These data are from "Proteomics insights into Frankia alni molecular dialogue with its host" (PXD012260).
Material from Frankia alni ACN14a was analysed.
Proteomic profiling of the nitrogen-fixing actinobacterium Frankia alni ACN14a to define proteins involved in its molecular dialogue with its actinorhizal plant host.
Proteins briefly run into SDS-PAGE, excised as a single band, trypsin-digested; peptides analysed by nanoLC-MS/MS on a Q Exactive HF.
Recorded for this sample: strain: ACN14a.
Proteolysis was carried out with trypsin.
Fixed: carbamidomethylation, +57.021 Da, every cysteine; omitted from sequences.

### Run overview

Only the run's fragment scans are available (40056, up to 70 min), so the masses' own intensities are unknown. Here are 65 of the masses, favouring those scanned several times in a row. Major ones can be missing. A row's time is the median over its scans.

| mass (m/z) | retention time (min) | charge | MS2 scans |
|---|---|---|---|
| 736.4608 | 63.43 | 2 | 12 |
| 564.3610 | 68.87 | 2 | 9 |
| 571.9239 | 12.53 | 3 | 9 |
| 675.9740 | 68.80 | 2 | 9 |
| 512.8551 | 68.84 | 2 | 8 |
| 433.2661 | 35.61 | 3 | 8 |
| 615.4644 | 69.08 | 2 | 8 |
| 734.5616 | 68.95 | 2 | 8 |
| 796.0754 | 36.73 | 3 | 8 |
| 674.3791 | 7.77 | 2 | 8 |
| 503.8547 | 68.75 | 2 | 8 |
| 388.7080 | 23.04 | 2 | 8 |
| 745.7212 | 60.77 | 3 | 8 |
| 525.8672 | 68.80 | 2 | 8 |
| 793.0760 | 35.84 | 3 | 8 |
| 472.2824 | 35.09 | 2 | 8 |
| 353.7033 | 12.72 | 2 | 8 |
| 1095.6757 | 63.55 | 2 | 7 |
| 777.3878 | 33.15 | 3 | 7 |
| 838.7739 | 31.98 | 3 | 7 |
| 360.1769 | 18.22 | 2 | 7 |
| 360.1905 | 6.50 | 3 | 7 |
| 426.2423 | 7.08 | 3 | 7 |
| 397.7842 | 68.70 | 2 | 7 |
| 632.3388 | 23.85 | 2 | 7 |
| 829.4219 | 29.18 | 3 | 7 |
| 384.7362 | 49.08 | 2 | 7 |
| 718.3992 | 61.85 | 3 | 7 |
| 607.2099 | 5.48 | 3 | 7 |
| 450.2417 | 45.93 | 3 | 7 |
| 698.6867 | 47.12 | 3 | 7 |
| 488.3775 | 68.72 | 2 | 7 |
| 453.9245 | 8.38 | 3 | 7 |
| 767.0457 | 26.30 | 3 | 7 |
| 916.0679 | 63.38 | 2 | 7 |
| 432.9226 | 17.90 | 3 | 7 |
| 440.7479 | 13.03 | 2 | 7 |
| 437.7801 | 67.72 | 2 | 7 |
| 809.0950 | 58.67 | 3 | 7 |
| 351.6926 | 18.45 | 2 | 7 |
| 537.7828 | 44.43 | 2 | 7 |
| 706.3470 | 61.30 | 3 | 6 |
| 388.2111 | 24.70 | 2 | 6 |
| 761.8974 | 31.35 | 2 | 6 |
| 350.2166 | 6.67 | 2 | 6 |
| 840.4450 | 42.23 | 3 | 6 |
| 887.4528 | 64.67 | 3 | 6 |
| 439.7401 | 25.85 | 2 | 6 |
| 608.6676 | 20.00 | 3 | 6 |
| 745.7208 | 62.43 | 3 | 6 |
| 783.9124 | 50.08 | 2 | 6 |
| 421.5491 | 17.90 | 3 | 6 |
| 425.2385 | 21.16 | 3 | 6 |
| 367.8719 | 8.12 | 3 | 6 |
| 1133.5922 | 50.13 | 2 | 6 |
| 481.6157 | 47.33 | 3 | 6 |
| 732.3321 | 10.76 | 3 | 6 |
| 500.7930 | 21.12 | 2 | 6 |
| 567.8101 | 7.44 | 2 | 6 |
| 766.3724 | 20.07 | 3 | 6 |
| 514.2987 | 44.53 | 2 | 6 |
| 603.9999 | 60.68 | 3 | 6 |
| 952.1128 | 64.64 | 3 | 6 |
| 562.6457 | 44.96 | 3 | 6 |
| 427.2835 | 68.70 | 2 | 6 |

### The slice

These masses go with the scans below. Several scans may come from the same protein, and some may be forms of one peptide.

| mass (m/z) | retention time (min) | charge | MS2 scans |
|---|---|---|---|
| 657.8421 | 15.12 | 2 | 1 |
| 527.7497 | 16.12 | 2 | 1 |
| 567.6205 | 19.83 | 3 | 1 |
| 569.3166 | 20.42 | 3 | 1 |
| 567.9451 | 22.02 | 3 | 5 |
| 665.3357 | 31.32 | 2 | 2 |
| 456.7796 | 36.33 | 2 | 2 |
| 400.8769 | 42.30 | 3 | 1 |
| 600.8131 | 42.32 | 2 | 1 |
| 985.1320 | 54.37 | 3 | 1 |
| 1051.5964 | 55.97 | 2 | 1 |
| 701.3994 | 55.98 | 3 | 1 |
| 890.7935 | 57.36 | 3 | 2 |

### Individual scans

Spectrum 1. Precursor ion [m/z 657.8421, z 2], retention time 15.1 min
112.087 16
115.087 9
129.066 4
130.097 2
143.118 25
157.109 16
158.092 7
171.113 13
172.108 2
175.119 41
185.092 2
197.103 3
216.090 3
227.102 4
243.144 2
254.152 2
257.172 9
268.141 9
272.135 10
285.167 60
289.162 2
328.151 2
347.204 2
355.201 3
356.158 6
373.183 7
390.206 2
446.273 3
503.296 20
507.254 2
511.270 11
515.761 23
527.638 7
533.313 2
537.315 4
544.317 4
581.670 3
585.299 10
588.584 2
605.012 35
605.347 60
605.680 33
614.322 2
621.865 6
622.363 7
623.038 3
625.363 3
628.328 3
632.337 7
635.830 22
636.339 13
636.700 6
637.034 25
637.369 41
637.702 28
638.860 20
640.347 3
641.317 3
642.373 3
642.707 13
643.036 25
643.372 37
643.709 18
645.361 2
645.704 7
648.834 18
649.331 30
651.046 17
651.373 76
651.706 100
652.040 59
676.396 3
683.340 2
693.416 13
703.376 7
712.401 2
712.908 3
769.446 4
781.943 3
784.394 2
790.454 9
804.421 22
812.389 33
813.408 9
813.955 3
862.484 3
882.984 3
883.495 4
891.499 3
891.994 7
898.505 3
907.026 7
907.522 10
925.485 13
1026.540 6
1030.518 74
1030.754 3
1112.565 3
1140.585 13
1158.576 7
Putative peptide: AGRPETAEITNR
P(correct): 99%
Other candidates: n/a
From: FHA domain-containing protein (FRAAL6296, Q0RCA8)
Labelled peaks:
* 112.087 = immonium R-NH3
* 129.066 = b2
* 157.109 = y1-H2O
* 158.092 = y1-NH3
* 175.119 = y1
* 257.172 = a3
* 268.141 = b3-NH3
* 272.135 = y2-NH3
* 285.167 = b3
* 289.162 = y2
* 328.151 = int(PET)
* 373.183 = y3-NH3
* 390.206 = y3
* 503.296 = y4
* 507.254 = y9-NH3²⁺
* 511.270 = b5
* 515.761 = y9²⁺
* 585.299 = y10-NH3²⁺
* 614.322 = y5-H2O
* 632.337 = y5
* 641.317 = int(PETAEI)
* 648.834 = precursor-H2O²⁺
* 649.331 = precursor-NH3²⁺
* 683.340 = b7
* 703.376 = y6
* 784.394 = a8
* 804.421 = y7
* 812.389 = b8
* 925.485 = b9
* 1026.540 = b10
* 1030.518 = y9
* 1112.565 = a11
* 1140.585 = b11

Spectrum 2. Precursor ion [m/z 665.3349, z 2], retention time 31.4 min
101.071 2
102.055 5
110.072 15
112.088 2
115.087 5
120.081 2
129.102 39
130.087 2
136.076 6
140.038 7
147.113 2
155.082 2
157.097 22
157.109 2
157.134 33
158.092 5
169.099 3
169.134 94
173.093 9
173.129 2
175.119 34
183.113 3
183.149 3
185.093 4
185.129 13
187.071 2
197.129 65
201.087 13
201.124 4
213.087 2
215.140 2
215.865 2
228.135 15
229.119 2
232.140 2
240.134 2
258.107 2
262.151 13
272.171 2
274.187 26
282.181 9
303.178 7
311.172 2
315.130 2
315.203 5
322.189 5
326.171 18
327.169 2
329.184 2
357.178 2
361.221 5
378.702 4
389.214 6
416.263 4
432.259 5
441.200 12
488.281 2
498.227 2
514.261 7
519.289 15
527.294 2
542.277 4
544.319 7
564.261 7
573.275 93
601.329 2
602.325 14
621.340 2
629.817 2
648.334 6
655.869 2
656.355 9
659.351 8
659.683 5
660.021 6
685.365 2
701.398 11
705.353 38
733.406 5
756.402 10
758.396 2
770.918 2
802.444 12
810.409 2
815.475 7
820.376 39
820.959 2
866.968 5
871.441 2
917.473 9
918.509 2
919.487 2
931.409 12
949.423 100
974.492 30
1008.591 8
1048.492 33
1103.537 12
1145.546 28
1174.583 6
Putative peptide: ALPVEDGESAVSR
P(correct): 99%
Other candidates: n/a
From: FHA domain-containing protein (FRAAL6296, Q0RCA8)
Labelled peaks:
* 102.055 = immonium E
* 112.088 = immonium R-NH3
* 157.109 = y1-H2O
* 157.134 = a2
* 158.092 = y1-NH3
* 169.134 = int(PV-CO)
* 175.119 = y1
* 185.129 = b2
* 187.071 = int(GE)
* 197.129 = int(PV)
* 201.124 = int(VE-CO)
* 229.119 = int(VE)
* 262.151 = y2
* 282.181 = b3
* 326.171 = int(PVE)
* 361.221 = y3
* 432.259 = y4
* 441.200 = int(PVED)
* 519.289 = y5
* 573.275 = y11²⁺
* 629.817 = y12²⁺
* 648.334 = y6
* 705.353 = y7
* 820.376 = y8
* 931.409 = y9-H2O
* 949.423 = y9
* 1048.492 = y10
* 1145.546 = y11
Apparently also in the isolation window: GVAEGDTVNVDVR (2+, m/z 665.83): b2 157.097, b3 228.135, y2 274.187, b4 357.178, y3 389.214, y4 488.281, y5 602.325, y6 701.398, y7 802.444, y8 917.473, y9 974.492, y10 1103.537

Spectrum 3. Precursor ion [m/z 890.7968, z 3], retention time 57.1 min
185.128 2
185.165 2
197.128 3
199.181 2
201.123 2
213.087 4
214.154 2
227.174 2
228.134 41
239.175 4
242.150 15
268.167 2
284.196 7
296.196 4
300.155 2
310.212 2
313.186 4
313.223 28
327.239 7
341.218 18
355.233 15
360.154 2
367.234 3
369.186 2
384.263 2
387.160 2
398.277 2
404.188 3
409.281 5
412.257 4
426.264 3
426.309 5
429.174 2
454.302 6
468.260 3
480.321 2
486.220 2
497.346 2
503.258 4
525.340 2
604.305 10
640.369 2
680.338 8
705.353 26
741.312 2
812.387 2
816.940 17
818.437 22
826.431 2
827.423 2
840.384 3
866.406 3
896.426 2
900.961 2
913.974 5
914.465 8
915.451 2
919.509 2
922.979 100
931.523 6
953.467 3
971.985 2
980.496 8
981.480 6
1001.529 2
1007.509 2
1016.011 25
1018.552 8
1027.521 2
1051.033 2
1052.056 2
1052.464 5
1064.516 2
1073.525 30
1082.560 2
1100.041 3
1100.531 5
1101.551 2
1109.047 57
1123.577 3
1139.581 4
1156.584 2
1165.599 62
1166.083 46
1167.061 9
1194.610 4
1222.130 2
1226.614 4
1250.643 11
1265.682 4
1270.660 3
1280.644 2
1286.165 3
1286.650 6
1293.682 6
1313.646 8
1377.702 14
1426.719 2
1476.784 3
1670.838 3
Putative peptide: VAGLLADADPDRVPDFSLLTTVNDR
P(correct): 99%
Other candidates: n/a
From: FHA domain-containing protein (FRAAL6296, Q0RCA8)
Labelled peaks:
* 185.128 = int(LA)
* 197.128 = int(VP)
* 199.181 = int(LL-CO)
* 201.123 = int(SL)
* 213.087 = int(DP)
* 227.174 = int(LL)
* 228.134 = b3
* 242.150 = int(AGL)
* 284.196 = int(GLL)
* 300.155 = int(LAD)
* 313.223 = a4
* 341.218 = b4
* 355.233 = int(AGLL)
* 360.154 = int(PDF)
* 369.186 = int(PDR)
* 387.160 = y3-NH3
* 404.188 = y3
* 426.309 = a5
* 454.302 = b5
* 468.260 = int(PDRV)
* 497.346 = a6
* 503.258 = y4
* 525.340 = b6
* 604.305 = y5
* 640.369 = b7
* 680.338 = int(PDRVPD)
* 705.353 = y6
* 816.940 = y14²⁺
* 818.437 = y7
* 826.431 = b9
* 913.974 = y16-H2O²⁺
* 914.465 = y16-NH3²⁺
* 922.979 = y16²⁺
* 931.523 = y8
* 971.985 = y17-NH3²⁺
* 980.496 = y17²⁺
* 1001.529 = y9-NH3
* 1016.011 = y18²⁺
* 1018.552 = y9
* 1064.516 = y19-H2O²⁺
* 1073.525 = y19²⁺
* 1100.041 = y20-H2O²⁺
* 1100.531 = y20-NH3²⁺
* 1109.047 = y20²⁺
* 1156.584 = y21-H2O²⁺
* 1194.610 = b12
* 1222.130 = y22²⁺
* 1250.643 = y23²⁺
* 1265.682 = a13
* 1280.644 = y11
* 1286.165 = y24²⁺
* 1293.682 = b13
* 1377.702 = y12

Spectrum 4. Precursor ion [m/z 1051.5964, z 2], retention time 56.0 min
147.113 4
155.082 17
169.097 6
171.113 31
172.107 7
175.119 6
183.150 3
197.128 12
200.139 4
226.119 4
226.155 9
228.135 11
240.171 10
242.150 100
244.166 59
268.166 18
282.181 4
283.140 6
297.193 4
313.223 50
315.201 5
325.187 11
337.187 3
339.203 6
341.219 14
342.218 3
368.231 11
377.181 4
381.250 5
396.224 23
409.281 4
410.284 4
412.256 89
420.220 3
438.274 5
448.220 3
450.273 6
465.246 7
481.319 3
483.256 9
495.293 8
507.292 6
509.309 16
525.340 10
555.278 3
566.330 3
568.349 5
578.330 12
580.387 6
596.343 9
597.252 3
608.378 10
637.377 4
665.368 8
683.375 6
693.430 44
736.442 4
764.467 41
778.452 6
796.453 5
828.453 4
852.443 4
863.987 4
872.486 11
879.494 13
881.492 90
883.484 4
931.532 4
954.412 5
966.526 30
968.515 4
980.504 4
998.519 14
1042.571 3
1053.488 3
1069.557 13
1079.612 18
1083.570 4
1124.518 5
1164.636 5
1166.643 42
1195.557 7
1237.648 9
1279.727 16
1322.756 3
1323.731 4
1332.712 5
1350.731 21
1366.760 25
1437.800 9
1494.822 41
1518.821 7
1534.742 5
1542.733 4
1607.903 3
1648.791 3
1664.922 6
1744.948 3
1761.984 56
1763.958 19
Putative peptide: IGAVPGIGASLSLSDAPALPAPK
P(correct): 99%
Other candidates: n/a
From: FHA domain-containing protein (FRAAL6296, Q0RCA8)
Labelled peaks:
* 147.113 = y1
* 155.082 = int(PG)
* 169.097 = int(AP)
* 171.113 = b2
* 197.128 = int(VP)
* 226.155 = y2-H2O
* 228.135 = int(GAV)
* 242.150 = b3
* 244.166 = y2
* 268.166 = int(AVP)
* 282.181 = int(PAL)
* 297.193 = y3-H2O
* 313.223 = a4
* 315.201 = y3
* 325.187 = int(GAVP)
* 341.219 = b4
* 396.224 = int(PGIGA)
* 412.256 = y4
* 438.274 = b5
* 450.273 = int(PALPA)
* 483.256 = int(PGIGAS)
* 495.293 = b6
* 525.340 = y5
* 608.378 = b7
* 693.430 = y7
* 736.442 = b9
* 764.467 = y8
* 872.486 = y19-H2O²⁺
* 879.494 = y9
* 881.492 = y19²⁺
* 966.526 = y10
* 1079.612 = y11
* 1166.643 = y12
* 1279.727 = y13
* 1366.760 = y14
* 1437.800 = y15
* 1494.822 = y16
* 1607.903 = y17
* 1664.922 = y18
* 1744.948 = y19-NH3
* 1761.984 = y19

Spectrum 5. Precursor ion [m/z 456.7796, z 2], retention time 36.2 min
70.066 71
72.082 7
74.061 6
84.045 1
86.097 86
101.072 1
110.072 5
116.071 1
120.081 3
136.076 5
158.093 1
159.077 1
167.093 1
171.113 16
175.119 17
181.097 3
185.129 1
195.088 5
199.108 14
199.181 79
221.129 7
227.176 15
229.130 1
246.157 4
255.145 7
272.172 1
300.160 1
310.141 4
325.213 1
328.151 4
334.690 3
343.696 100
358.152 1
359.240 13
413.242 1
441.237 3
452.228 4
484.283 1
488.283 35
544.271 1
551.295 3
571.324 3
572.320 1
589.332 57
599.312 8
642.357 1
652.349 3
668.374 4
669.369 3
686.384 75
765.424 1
Putative peptide: LLPTEIAR
P(correct): 99%
Other candidates: n/a
From: FHA domain-containing protein (FRAAL6296, Q0RCA8)
Labelled peaks:
* 70.066 = immonium P
* 74.061 = immonium T
* 84.045 = immonium E-H2O
* 86.097 = immonium L/I
* 158.093 = y1-NH3
* 171.113 = int(PT-CO)
* 175.119 = y1
* 181.097 = int(PT-H2O)
* 185.129 = int(IA)
* 199.108 = int(PT)
* 199.181 = a2
* 227.176 = b2
* 229.130 = y2-NH3
* 246.157 = y2
* 310.141 = int(PTE-H2O)
* 328.151 = int(PTE)
* 334.690 = y6-H2O²⁺
* 343.696 = y6²⁺
* 359.240 = y3
* 441.237 = int(LPTE)
* 488.283 = y4
* 571.324 = y5-H2O
* 589.332 = y5
* 668.374 = y6-H2O
* 686.384 = y6

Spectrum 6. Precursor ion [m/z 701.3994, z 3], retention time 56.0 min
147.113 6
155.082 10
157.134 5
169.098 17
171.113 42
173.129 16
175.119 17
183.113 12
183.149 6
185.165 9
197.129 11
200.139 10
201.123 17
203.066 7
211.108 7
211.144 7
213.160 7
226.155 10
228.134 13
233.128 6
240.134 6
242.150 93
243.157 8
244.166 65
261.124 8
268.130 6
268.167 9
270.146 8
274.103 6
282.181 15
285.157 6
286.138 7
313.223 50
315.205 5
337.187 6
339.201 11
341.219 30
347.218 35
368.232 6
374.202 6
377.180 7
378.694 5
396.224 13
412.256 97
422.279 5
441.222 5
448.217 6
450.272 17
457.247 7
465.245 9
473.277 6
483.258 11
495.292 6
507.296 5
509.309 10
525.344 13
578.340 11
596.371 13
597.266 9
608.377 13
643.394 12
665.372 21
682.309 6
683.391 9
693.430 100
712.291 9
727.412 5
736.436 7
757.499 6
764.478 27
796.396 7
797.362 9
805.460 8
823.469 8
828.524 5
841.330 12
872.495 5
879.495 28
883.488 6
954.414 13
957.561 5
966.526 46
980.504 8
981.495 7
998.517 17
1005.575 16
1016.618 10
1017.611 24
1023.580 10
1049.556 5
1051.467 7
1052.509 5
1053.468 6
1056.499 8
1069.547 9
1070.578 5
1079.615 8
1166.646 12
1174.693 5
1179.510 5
The same neutral mass as scan 4, in a different charge state and at about the same time. The peaks in common include that scan's y3, y4, y5, y7, y9, y10, y11 and y12.
Putative peptide: IGAVPGIGASLSLSDAPALPAPK
P(correct): 99%
Other candidates: n/a
From: FHA domain-containing protein (FRAAL6296, Q0RCA8)
Labelled peaks:
* 147.113 = y1
* 155.082 = int(PG)
* 169.098 = int(AP)
* 171.113 = b2
* 173.129 = int(SL-CO)
* 183.113 = int(SL-H2O)
* 183.149 = int(LP-CO)
* 197.129 = int(VP)
* 201.123 = int(SL)
* 203.066 = int(SD)
* 211.144 = int(LP)
* 226.155 = y2-H2O
* 228.134 = int(GAV)
* 240.134 = int(APA)
* 242.150 = b3
* 244.166 = y2
* 268.167 = int(AVP)
* 274.103 = int(SDA)
* 282.181 = int(PAL)
* 313.223 = a4
* 315.205 = y3
* 341.219 = b4
* 347.218 = y7²⁺
* 396.224 = int(PGIGA)
* 412.256 = y4
* 450.272 = int(PALPA)
* 483.258 = int(PGIGAS)
* 495.292 = b6
* 525.344 = y5
* 596.371 = y6
* 608.377 = b7
* 693.430 = y7
* 736.436 = b9
* 805.460 = b10-H2O
* 823.469 = b10
* 872.495 = y19-H2O²⁺
* 879.495 = y9
* 966.526 = y10
* 1005.575 = b12-H2O
* 1023.580 = b12
* 1079.615 = y11
* 1166.646 = y12

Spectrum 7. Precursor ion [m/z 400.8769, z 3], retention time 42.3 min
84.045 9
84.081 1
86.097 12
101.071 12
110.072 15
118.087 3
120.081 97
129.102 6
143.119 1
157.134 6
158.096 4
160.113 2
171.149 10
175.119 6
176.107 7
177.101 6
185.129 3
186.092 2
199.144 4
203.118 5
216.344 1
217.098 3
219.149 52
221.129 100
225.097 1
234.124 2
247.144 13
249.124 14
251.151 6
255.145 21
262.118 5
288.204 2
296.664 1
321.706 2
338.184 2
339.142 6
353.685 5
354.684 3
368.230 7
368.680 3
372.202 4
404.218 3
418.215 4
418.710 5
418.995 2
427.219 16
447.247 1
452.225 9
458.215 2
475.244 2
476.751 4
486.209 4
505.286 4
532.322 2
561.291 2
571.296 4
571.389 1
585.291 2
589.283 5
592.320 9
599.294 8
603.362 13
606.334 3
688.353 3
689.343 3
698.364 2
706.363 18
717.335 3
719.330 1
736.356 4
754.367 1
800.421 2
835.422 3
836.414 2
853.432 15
Putative peptide: TFVFNSHLHV
P(correct): 99%
Other candidates: n/a
From: FHA domain-containing protein (FRAAL6296, Q0RCA8)
Labelled peaks:
* 86.097 = immonium L/I
* 110.072 = immonium H
* 118.087 = y1
* 120.081 = immonium F
* 219.149 = int(FV-CO)
* 221.129 = a2
* 225.097 = int(SH)
* 234.124 = int(FN-CO)
* 247.144 = int(FV)
* 249.124 = b2
* 251.151 = int(HL)
* 255.145 = y2
* 262.118 = int(FN)
* 296.664 = y5²⁺
* 338.184 = int(SHL)
* 339.142 = int(NSH)
* 353.685 = y6²⁺
* 368.230 = y3
* 418.215 = y7-H2O²⁺
* 418.710 = y7-NH3²⁺
* 427.219 = y7²⁺
* 452.225 = int(NSHL)
* 475.244 = int(SHLH)
* 476.751 = y8²⁺
* 486.209 = int(FNSH)
* 505.286 = y4
* 592.320 = y5
* 688.353 = y6-H2O
* 689.343 = y6-NH3
* 706.363 = y6
* 835.422 = y7-H2O
* 853.432 = y7

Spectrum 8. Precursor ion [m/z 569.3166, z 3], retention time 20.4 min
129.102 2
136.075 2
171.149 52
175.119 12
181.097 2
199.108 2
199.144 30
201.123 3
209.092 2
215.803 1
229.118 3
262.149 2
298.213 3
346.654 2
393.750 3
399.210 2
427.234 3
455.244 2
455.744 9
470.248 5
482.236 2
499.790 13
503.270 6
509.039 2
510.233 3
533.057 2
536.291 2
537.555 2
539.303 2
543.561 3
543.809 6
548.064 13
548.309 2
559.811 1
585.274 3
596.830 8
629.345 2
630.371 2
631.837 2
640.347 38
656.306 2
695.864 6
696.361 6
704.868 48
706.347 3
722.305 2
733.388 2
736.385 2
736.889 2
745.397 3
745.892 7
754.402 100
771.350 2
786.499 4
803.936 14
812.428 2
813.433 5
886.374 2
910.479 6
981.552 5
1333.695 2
Putative peptide: VVVESGHPDRTGVVVR
P(correct): 99%
Other candidates: n/a
From: FHA domain-containing protein (FRAAL6296, Q0RCA8)
Labelled peaks:
* 171.149 = a2
* 175.119 = y1
* 199.144 = b2
* 201.123 = int(VE-CO)
* 229.118 = int(VE)
* 298.213 = b3
* 393.750 = y7²⁺
* 470.248 = y13³⁺
* 499.790 = y9²⁺
* 503.270 = y14³⁺
* 536.291 = y15³⁺
* 559.811 = y10-NH3²⁺
* 596.830 = y11²⁺
* 631.837 = y12-NH3²⁺
* 640.347 = y12²⁺
* 695.864 = y13-H2O²⁺
* 696.361 = y13-NH3²⁺
* 704.868 = y13²⁺
* 745.397 = y14-H2O²⁺
* 745.892 = y14-NH3²⁺
* 754.402 = y14²⁺
* 786.499 = y7
* 803.936 = y15²⁺
* 981.552 = y9-NH3
* 1333.695 = b13

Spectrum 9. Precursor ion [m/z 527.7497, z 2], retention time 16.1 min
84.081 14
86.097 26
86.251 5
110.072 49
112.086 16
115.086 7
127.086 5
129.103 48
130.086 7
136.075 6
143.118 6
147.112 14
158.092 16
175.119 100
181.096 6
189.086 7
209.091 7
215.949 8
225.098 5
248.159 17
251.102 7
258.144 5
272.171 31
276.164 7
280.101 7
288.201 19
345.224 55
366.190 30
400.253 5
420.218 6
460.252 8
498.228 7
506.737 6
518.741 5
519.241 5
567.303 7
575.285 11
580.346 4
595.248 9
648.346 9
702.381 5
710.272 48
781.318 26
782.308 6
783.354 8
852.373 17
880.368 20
Putative peptide: (-17.03)-QPDRDDAVR
P(correct): 99%
Other candidates: n/a
From: FHA domain-containing protein (FRAAL6296, Q0RCA8)
Labelled peaks:
* 112.086 = immonium R-NH3
* 158.092 = y1-NH3
* 175.119 = y1
* 181.096 = a2
* 209.091 = b2
* 345.224 = y3
* 366.190 = y6²⁺
* 460.252 = y4
* 518.741 = precursor-H2O²⁺
* 519.241 = precursor-NH3²⁺
* 575.285 = y5
* 595.248 = b5
* 710.272 = b6
* 781.318 = b7
* 880.368 = b8

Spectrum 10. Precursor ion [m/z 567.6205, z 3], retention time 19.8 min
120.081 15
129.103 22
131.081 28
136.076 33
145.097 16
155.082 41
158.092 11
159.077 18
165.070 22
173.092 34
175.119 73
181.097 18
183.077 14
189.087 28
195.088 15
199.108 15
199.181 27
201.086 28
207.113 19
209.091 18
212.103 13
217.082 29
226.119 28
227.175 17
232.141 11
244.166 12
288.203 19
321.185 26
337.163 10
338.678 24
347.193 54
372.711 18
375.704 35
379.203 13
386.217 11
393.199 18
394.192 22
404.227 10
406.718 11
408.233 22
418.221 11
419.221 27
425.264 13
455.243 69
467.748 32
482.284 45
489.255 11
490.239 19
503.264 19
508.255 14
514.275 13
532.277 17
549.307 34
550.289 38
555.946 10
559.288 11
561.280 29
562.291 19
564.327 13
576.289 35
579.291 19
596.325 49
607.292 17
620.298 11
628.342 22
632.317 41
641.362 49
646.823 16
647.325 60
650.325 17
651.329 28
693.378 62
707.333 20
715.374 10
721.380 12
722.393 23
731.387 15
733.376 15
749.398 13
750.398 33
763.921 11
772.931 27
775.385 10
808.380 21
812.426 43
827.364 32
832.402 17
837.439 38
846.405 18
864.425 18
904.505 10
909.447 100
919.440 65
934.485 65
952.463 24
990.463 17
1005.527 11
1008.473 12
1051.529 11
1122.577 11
Putative peptide: EALGHAAVDSGPNGHLR
P(correct): 99%
Other candidates: n/a
From: FHA domain-containing protein (FRAAL6296, Q0RCA8)
Labelled peaks:
* 158.092 = y1-NH3
* 173.092 = a2
* 175.119 = y1
* 183.077 = b2-H2O
* 201.086 = b2
* 288.203 = y2
* 337.163 = int(GHAA)
* 338.678 = y6-NH3²⁺
* 347.193 = y6²⁺
* 375.704 = y7²⁺
* 408.233 = y3-NH3
* 419.221 = y8²⁺
* 425.264 = y3
* 482.284 = y4
* 490.239 = b5-H2O
* 508.255 = b5
* 561.280 = b6-H2O
* 579.291 = b6
* 596.325 = y5
* 632.317 = b7-H2O
* 650.325 = b7
* 693.378 = y6
* 707.333 = b15²⁺
* 731.387 = b8-H2O
* 733.376 = y7-NH3
* 749.398 = b8
* 750.398 = y7
* 837.439 = y8
* 846.405 = b9-H2O
* 864.425 = b9
* 952.463 = y9
* 990.463 = b11-H2O
* 1008.473 = b11
* 1051.529 = y10
* 1122.577 = y11

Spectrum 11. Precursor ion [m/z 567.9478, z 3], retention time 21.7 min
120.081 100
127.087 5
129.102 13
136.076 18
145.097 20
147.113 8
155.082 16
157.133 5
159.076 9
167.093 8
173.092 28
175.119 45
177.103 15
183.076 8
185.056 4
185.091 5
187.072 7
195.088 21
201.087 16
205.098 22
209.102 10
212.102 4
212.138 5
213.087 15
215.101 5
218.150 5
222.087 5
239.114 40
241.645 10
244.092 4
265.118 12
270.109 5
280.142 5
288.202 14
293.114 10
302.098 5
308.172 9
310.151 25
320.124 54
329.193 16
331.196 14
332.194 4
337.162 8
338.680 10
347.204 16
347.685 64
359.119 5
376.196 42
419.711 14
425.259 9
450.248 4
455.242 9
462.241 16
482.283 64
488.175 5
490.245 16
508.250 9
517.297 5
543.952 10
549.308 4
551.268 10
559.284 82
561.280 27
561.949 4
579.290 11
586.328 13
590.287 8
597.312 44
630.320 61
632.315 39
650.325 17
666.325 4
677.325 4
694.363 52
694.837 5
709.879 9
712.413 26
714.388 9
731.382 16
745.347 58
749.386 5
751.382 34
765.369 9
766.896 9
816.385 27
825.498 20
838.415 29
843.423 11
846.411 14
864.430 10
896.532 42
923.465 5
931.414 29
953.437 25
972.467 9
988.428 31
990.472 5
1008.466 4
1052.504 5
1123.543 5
Compared with scan 10, the neutral mass is about 0.98 Da heavier. Recurring here: that scan's b7, b8, b9, b11, y1, y2, y3 and y4. Shifted by that mass, divided by the ion's charge: that scan's y5 to 597.312, y6 to 694.363, y6²⁺ to 347.685, y7 to 751.382, y7²⁺ to 376.196.
Putative peptide: EALGHAAVDSGPN(+0.98)GHLR
P(correct): 99%
Other candidates: n/a
From: FHA domain-containing protein (FRAAL6296, Q0RCA8)
Labelled peaks:
* 173.092 = a2
* 175.119 = y1
* 183.076 = b2-H2O
* 201.087 = b2
* 241.645 = y4²⁺
* 270.109 = int(GPN(+0.98))
* 280.142 = int(HAA)
* 288.202 = y2
* 308.172 = int(LGH)
* 337.162 = int(GHAA)
* 347.685 = y6²⁺
* 376.196 = y7²⁺
* 419.711 = y8²⁺
* 425.259 = y3
* 482.283 = y4
* 490.245 = b5-H2O
* 508.250 = b5
* 561.280 = b6-H2O
* 561.949 = precursor-H2O³⁺
* 579.290 = b6
* 597.312 = y5
* 632.315 = b7-H2O
* 650.325 = b7
* 666.325 = y13²⁺
* 694.363 = y6
* 694.837 = y14²⁺
* 731.382 = b8-H2O
* 749.386 = b8
* 751.382 = y7
* 838.415 = y8
* 846.411 = b9-H2O
* 864.430 = b9
* 953.437 = y9
* 990.472 = b11-H2O
* 1008.466 = b11
* 1052.504 = y10
* 1123.543 = y11

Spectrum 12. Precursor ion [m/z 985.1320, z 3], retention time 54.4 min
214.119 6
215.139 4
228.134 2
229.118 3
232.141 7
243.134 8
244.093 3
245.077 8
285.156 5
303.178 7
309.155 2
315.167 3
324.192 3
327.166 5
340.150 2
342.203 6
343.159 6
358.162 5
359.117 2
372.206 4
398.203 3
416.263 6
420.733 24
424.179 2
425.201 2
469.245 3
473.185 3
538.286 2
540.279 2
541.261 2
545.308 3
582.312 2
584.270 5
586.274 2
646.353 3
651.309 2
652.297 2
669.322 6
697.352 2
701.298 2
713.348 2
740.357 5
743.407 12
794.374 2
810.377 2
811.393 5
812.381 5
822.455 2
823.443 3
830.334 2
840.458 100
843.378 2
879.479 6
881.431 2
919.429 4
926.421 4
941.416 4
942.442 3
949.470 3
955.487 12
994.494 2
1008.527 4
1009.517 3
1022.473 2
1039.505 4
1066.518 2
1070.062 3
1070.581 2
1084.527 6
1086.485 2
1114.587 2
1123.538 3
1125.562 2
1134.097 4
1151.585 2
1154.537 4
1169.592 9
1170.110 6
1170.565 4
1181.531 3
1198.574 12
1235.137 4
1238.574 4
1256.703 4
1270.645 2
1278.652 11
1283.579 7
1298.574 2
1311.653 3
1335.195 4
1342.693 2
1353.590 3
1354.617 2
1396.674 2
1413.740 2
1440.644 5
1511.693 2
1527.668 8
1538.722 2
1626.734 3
Putative peptide: AAAEPTQAADLDELDELNEDPPTELAGR with an M+2 precursor
P(correct): 99%
Other candidates: n/a
From: FHA domain-containing protein (FRAAL6296, Q0RCA8)
Labelled peaks:
* 214.119 = b3
* 215.139 = int(EL-CO)
* 228.134 = int(LN)
* 229.118 = int(DL)
* 232.141 = y2
* 243.134 = int(EL)
* 244.093 = int(NE)
* 245.077 = int(DE)
* 303.178 = y3
* 309.155 = int(PTQ-H2O)
* 315.167 = y6-NH3²⁺
* 327.166 = int(PTQ)
* 340.150 = int(LDE-H2O)
* 343.159 = b4
* 358.162 = int(LDE)
* 359.117 = int(NED)
* 372.206 = y7²⁺
* 398.203 = int(PTQA)
* 416.263 = y4
* 420.733 = y8²⁺
* 425.201 = int(PPTE)
* 469.245 = y9-H2O²⁺
* 473.185 = int(DLDE)
* 538.286 = int(PPTEL)
* 541.261 = b6
* 545.308 = y5
* 584.270 = int(PTQAAD)
* 646.353 = y6
* 651.309 = b7-H2O
* 652.297 = b7-NH3
* 669.322 = b7
* 740.357 = b8
* 743.407 = y7
* 794.374 = b9-NH3
* 811.393 = b9
* 822.455 = y8-H2O
* 840.458 = y8
* 926.421 = b10
* 955.487 = y9
* 1022.473 = b11-NH3
* 1039.505 = b11
* 1066.518 = y10-H2O
* 1084.527 = y10
* 1154.537 = b12
* 1181.531 = y11-NH3
* 1198.574 = y11
* 1283.579 = b13
* 1311.653 = y12
* 1396.674 = b14
* 1511.693 = b15

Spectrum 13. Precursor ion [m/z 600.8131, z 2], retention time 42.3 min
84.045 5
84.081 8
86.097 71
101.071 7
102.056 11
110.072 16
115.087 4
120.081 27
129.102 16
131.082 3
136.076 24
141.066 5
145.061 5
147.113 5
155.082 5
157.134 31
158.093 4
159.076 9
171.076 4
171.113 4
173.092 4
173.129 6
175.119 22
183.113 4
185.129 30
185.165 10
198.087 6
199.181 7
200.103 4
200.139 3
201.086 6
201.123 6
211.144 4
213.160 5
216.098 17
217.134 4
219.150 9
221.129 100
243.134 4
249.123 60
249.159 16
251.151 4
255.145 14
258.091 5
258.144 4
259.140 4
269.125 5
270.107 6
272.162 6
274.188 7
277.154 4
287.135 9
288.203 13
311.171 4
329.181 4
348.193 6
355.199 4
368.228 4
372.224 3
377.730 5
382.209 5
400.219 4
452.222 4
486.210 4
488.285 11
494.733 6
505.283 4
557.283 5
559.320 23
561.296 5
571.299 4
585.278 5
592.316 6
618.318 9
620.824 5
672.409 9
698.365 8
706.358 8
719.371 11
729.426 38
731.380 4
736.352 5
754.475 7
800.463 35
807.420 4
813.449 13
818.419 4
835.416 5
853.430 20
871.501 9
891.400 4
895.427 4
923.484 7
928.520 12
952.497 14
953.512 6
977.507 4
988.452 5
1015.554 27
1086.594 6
The same neutral mass as scan 7, at another charge and at about the same time. Shared peaks include that scan's b2, y2, y3, y4, y5, y6 and y7.
Putative peptide: TFVFNSHLHV
P(correct): 99%
Other candidates: n/a
From: FHA domain-containing protein (FRAAL6296, Q0RCA8)
Labelled peaks:
* 86.097 = immonium L/I
* 110.072 = immonium H
* 120.081 = immonium F
* 221.129 = a2
* 249.123 = b2
* 255.145 = y2
* 348.193 = b3
* 368.228 = y3
* 452.222 = int(NSHL)
* 486.210 = int(FNSH)
* 505.283 = y4
* 592.316 = y5
* 706.358 = y6
* 835.416 = y7-H2O
* 853.430 = y7
* 952.497 = y8
Apparently also in the isolation window: LASGAAGLAAELR (2+, m/z 600.34): y1 175.119, b2 185.129, b3 272.162, y2 288.203, b4 329.181, b5 400.219, y4 488.285, y5 559.320, y7 729.426, y8 800.463, y9 871.501, y10 928.520, y11 1015.554, y12 1086.594

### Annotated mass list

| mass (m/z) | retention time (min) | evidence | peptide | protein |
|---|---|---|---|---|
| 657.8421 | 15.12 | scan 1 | AGRPETAEITNR | FHA domain-containing protein (Q0RCA8) |
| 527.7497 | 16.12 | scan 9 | (-17.03)-QPDRDDAVR | FHA domain-containing protein (Q0RCA8) |
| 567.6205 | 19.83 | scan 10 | EALGHAAVDSGPNGHLR | FHA domain-containing protein (Q0RCA8) |
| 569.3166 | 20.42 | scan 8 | VVVESGHPDRTGVVVR | FHA domain-containing protein (Q0RCA8) |
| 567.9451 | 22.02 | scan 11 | EALGHAAVDSGPN(+0.98)GHLR | FHA domain-containing protein (Q0RCA8) |
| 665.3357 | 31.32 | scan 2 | ALPVEDGESAVSR | FHA domain-containing protein (Q0RCA8) |
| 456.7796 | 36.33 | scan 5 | LLPTEIAR | FHA domain-containing protein (Q0RCA8) |
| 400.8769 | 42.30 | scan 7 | TFVFNSHLHV | FHA domain-containing protein (Q0RCA8) |
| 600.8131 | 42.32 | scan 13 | TFVFNSHLHV | FHA domain-containing protein (Q0RCA8) |
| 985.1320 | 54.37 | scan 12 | AAAEPTQAADLDELDELNEDPPTELAGR with an M+2 precursor | FHA domain-containing protein (Q0RCA8) |
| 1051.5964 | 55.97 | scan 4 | IGAVPGIGASLSLSDAPALPAPK | FHA domain-containing protein (Q0RCA8) |
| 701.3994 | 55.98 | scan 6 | IGAVPGIGASLSLSDAPALPAPK | FHA domain-containing protein (Q0RCA8) |
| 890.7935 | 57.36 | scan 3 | VAGLLADADPDRVPDFSLLTTVNDR | FHA domain-containing protein (Q0RCA8) |

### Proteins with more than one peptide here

- Scans 1, 2, 3, 4, 5, 6, 7, 8, 9, 10, 11, 12 and 13: 10 peptides of FHA domain-containing protein (FRAAL6296, Q0RCA8). These scans cover residues 24-39, 49-60, 87-111, 144-151, 180-202, 258-302, 436-444, 450-462 and 518-527 of its 527 residues.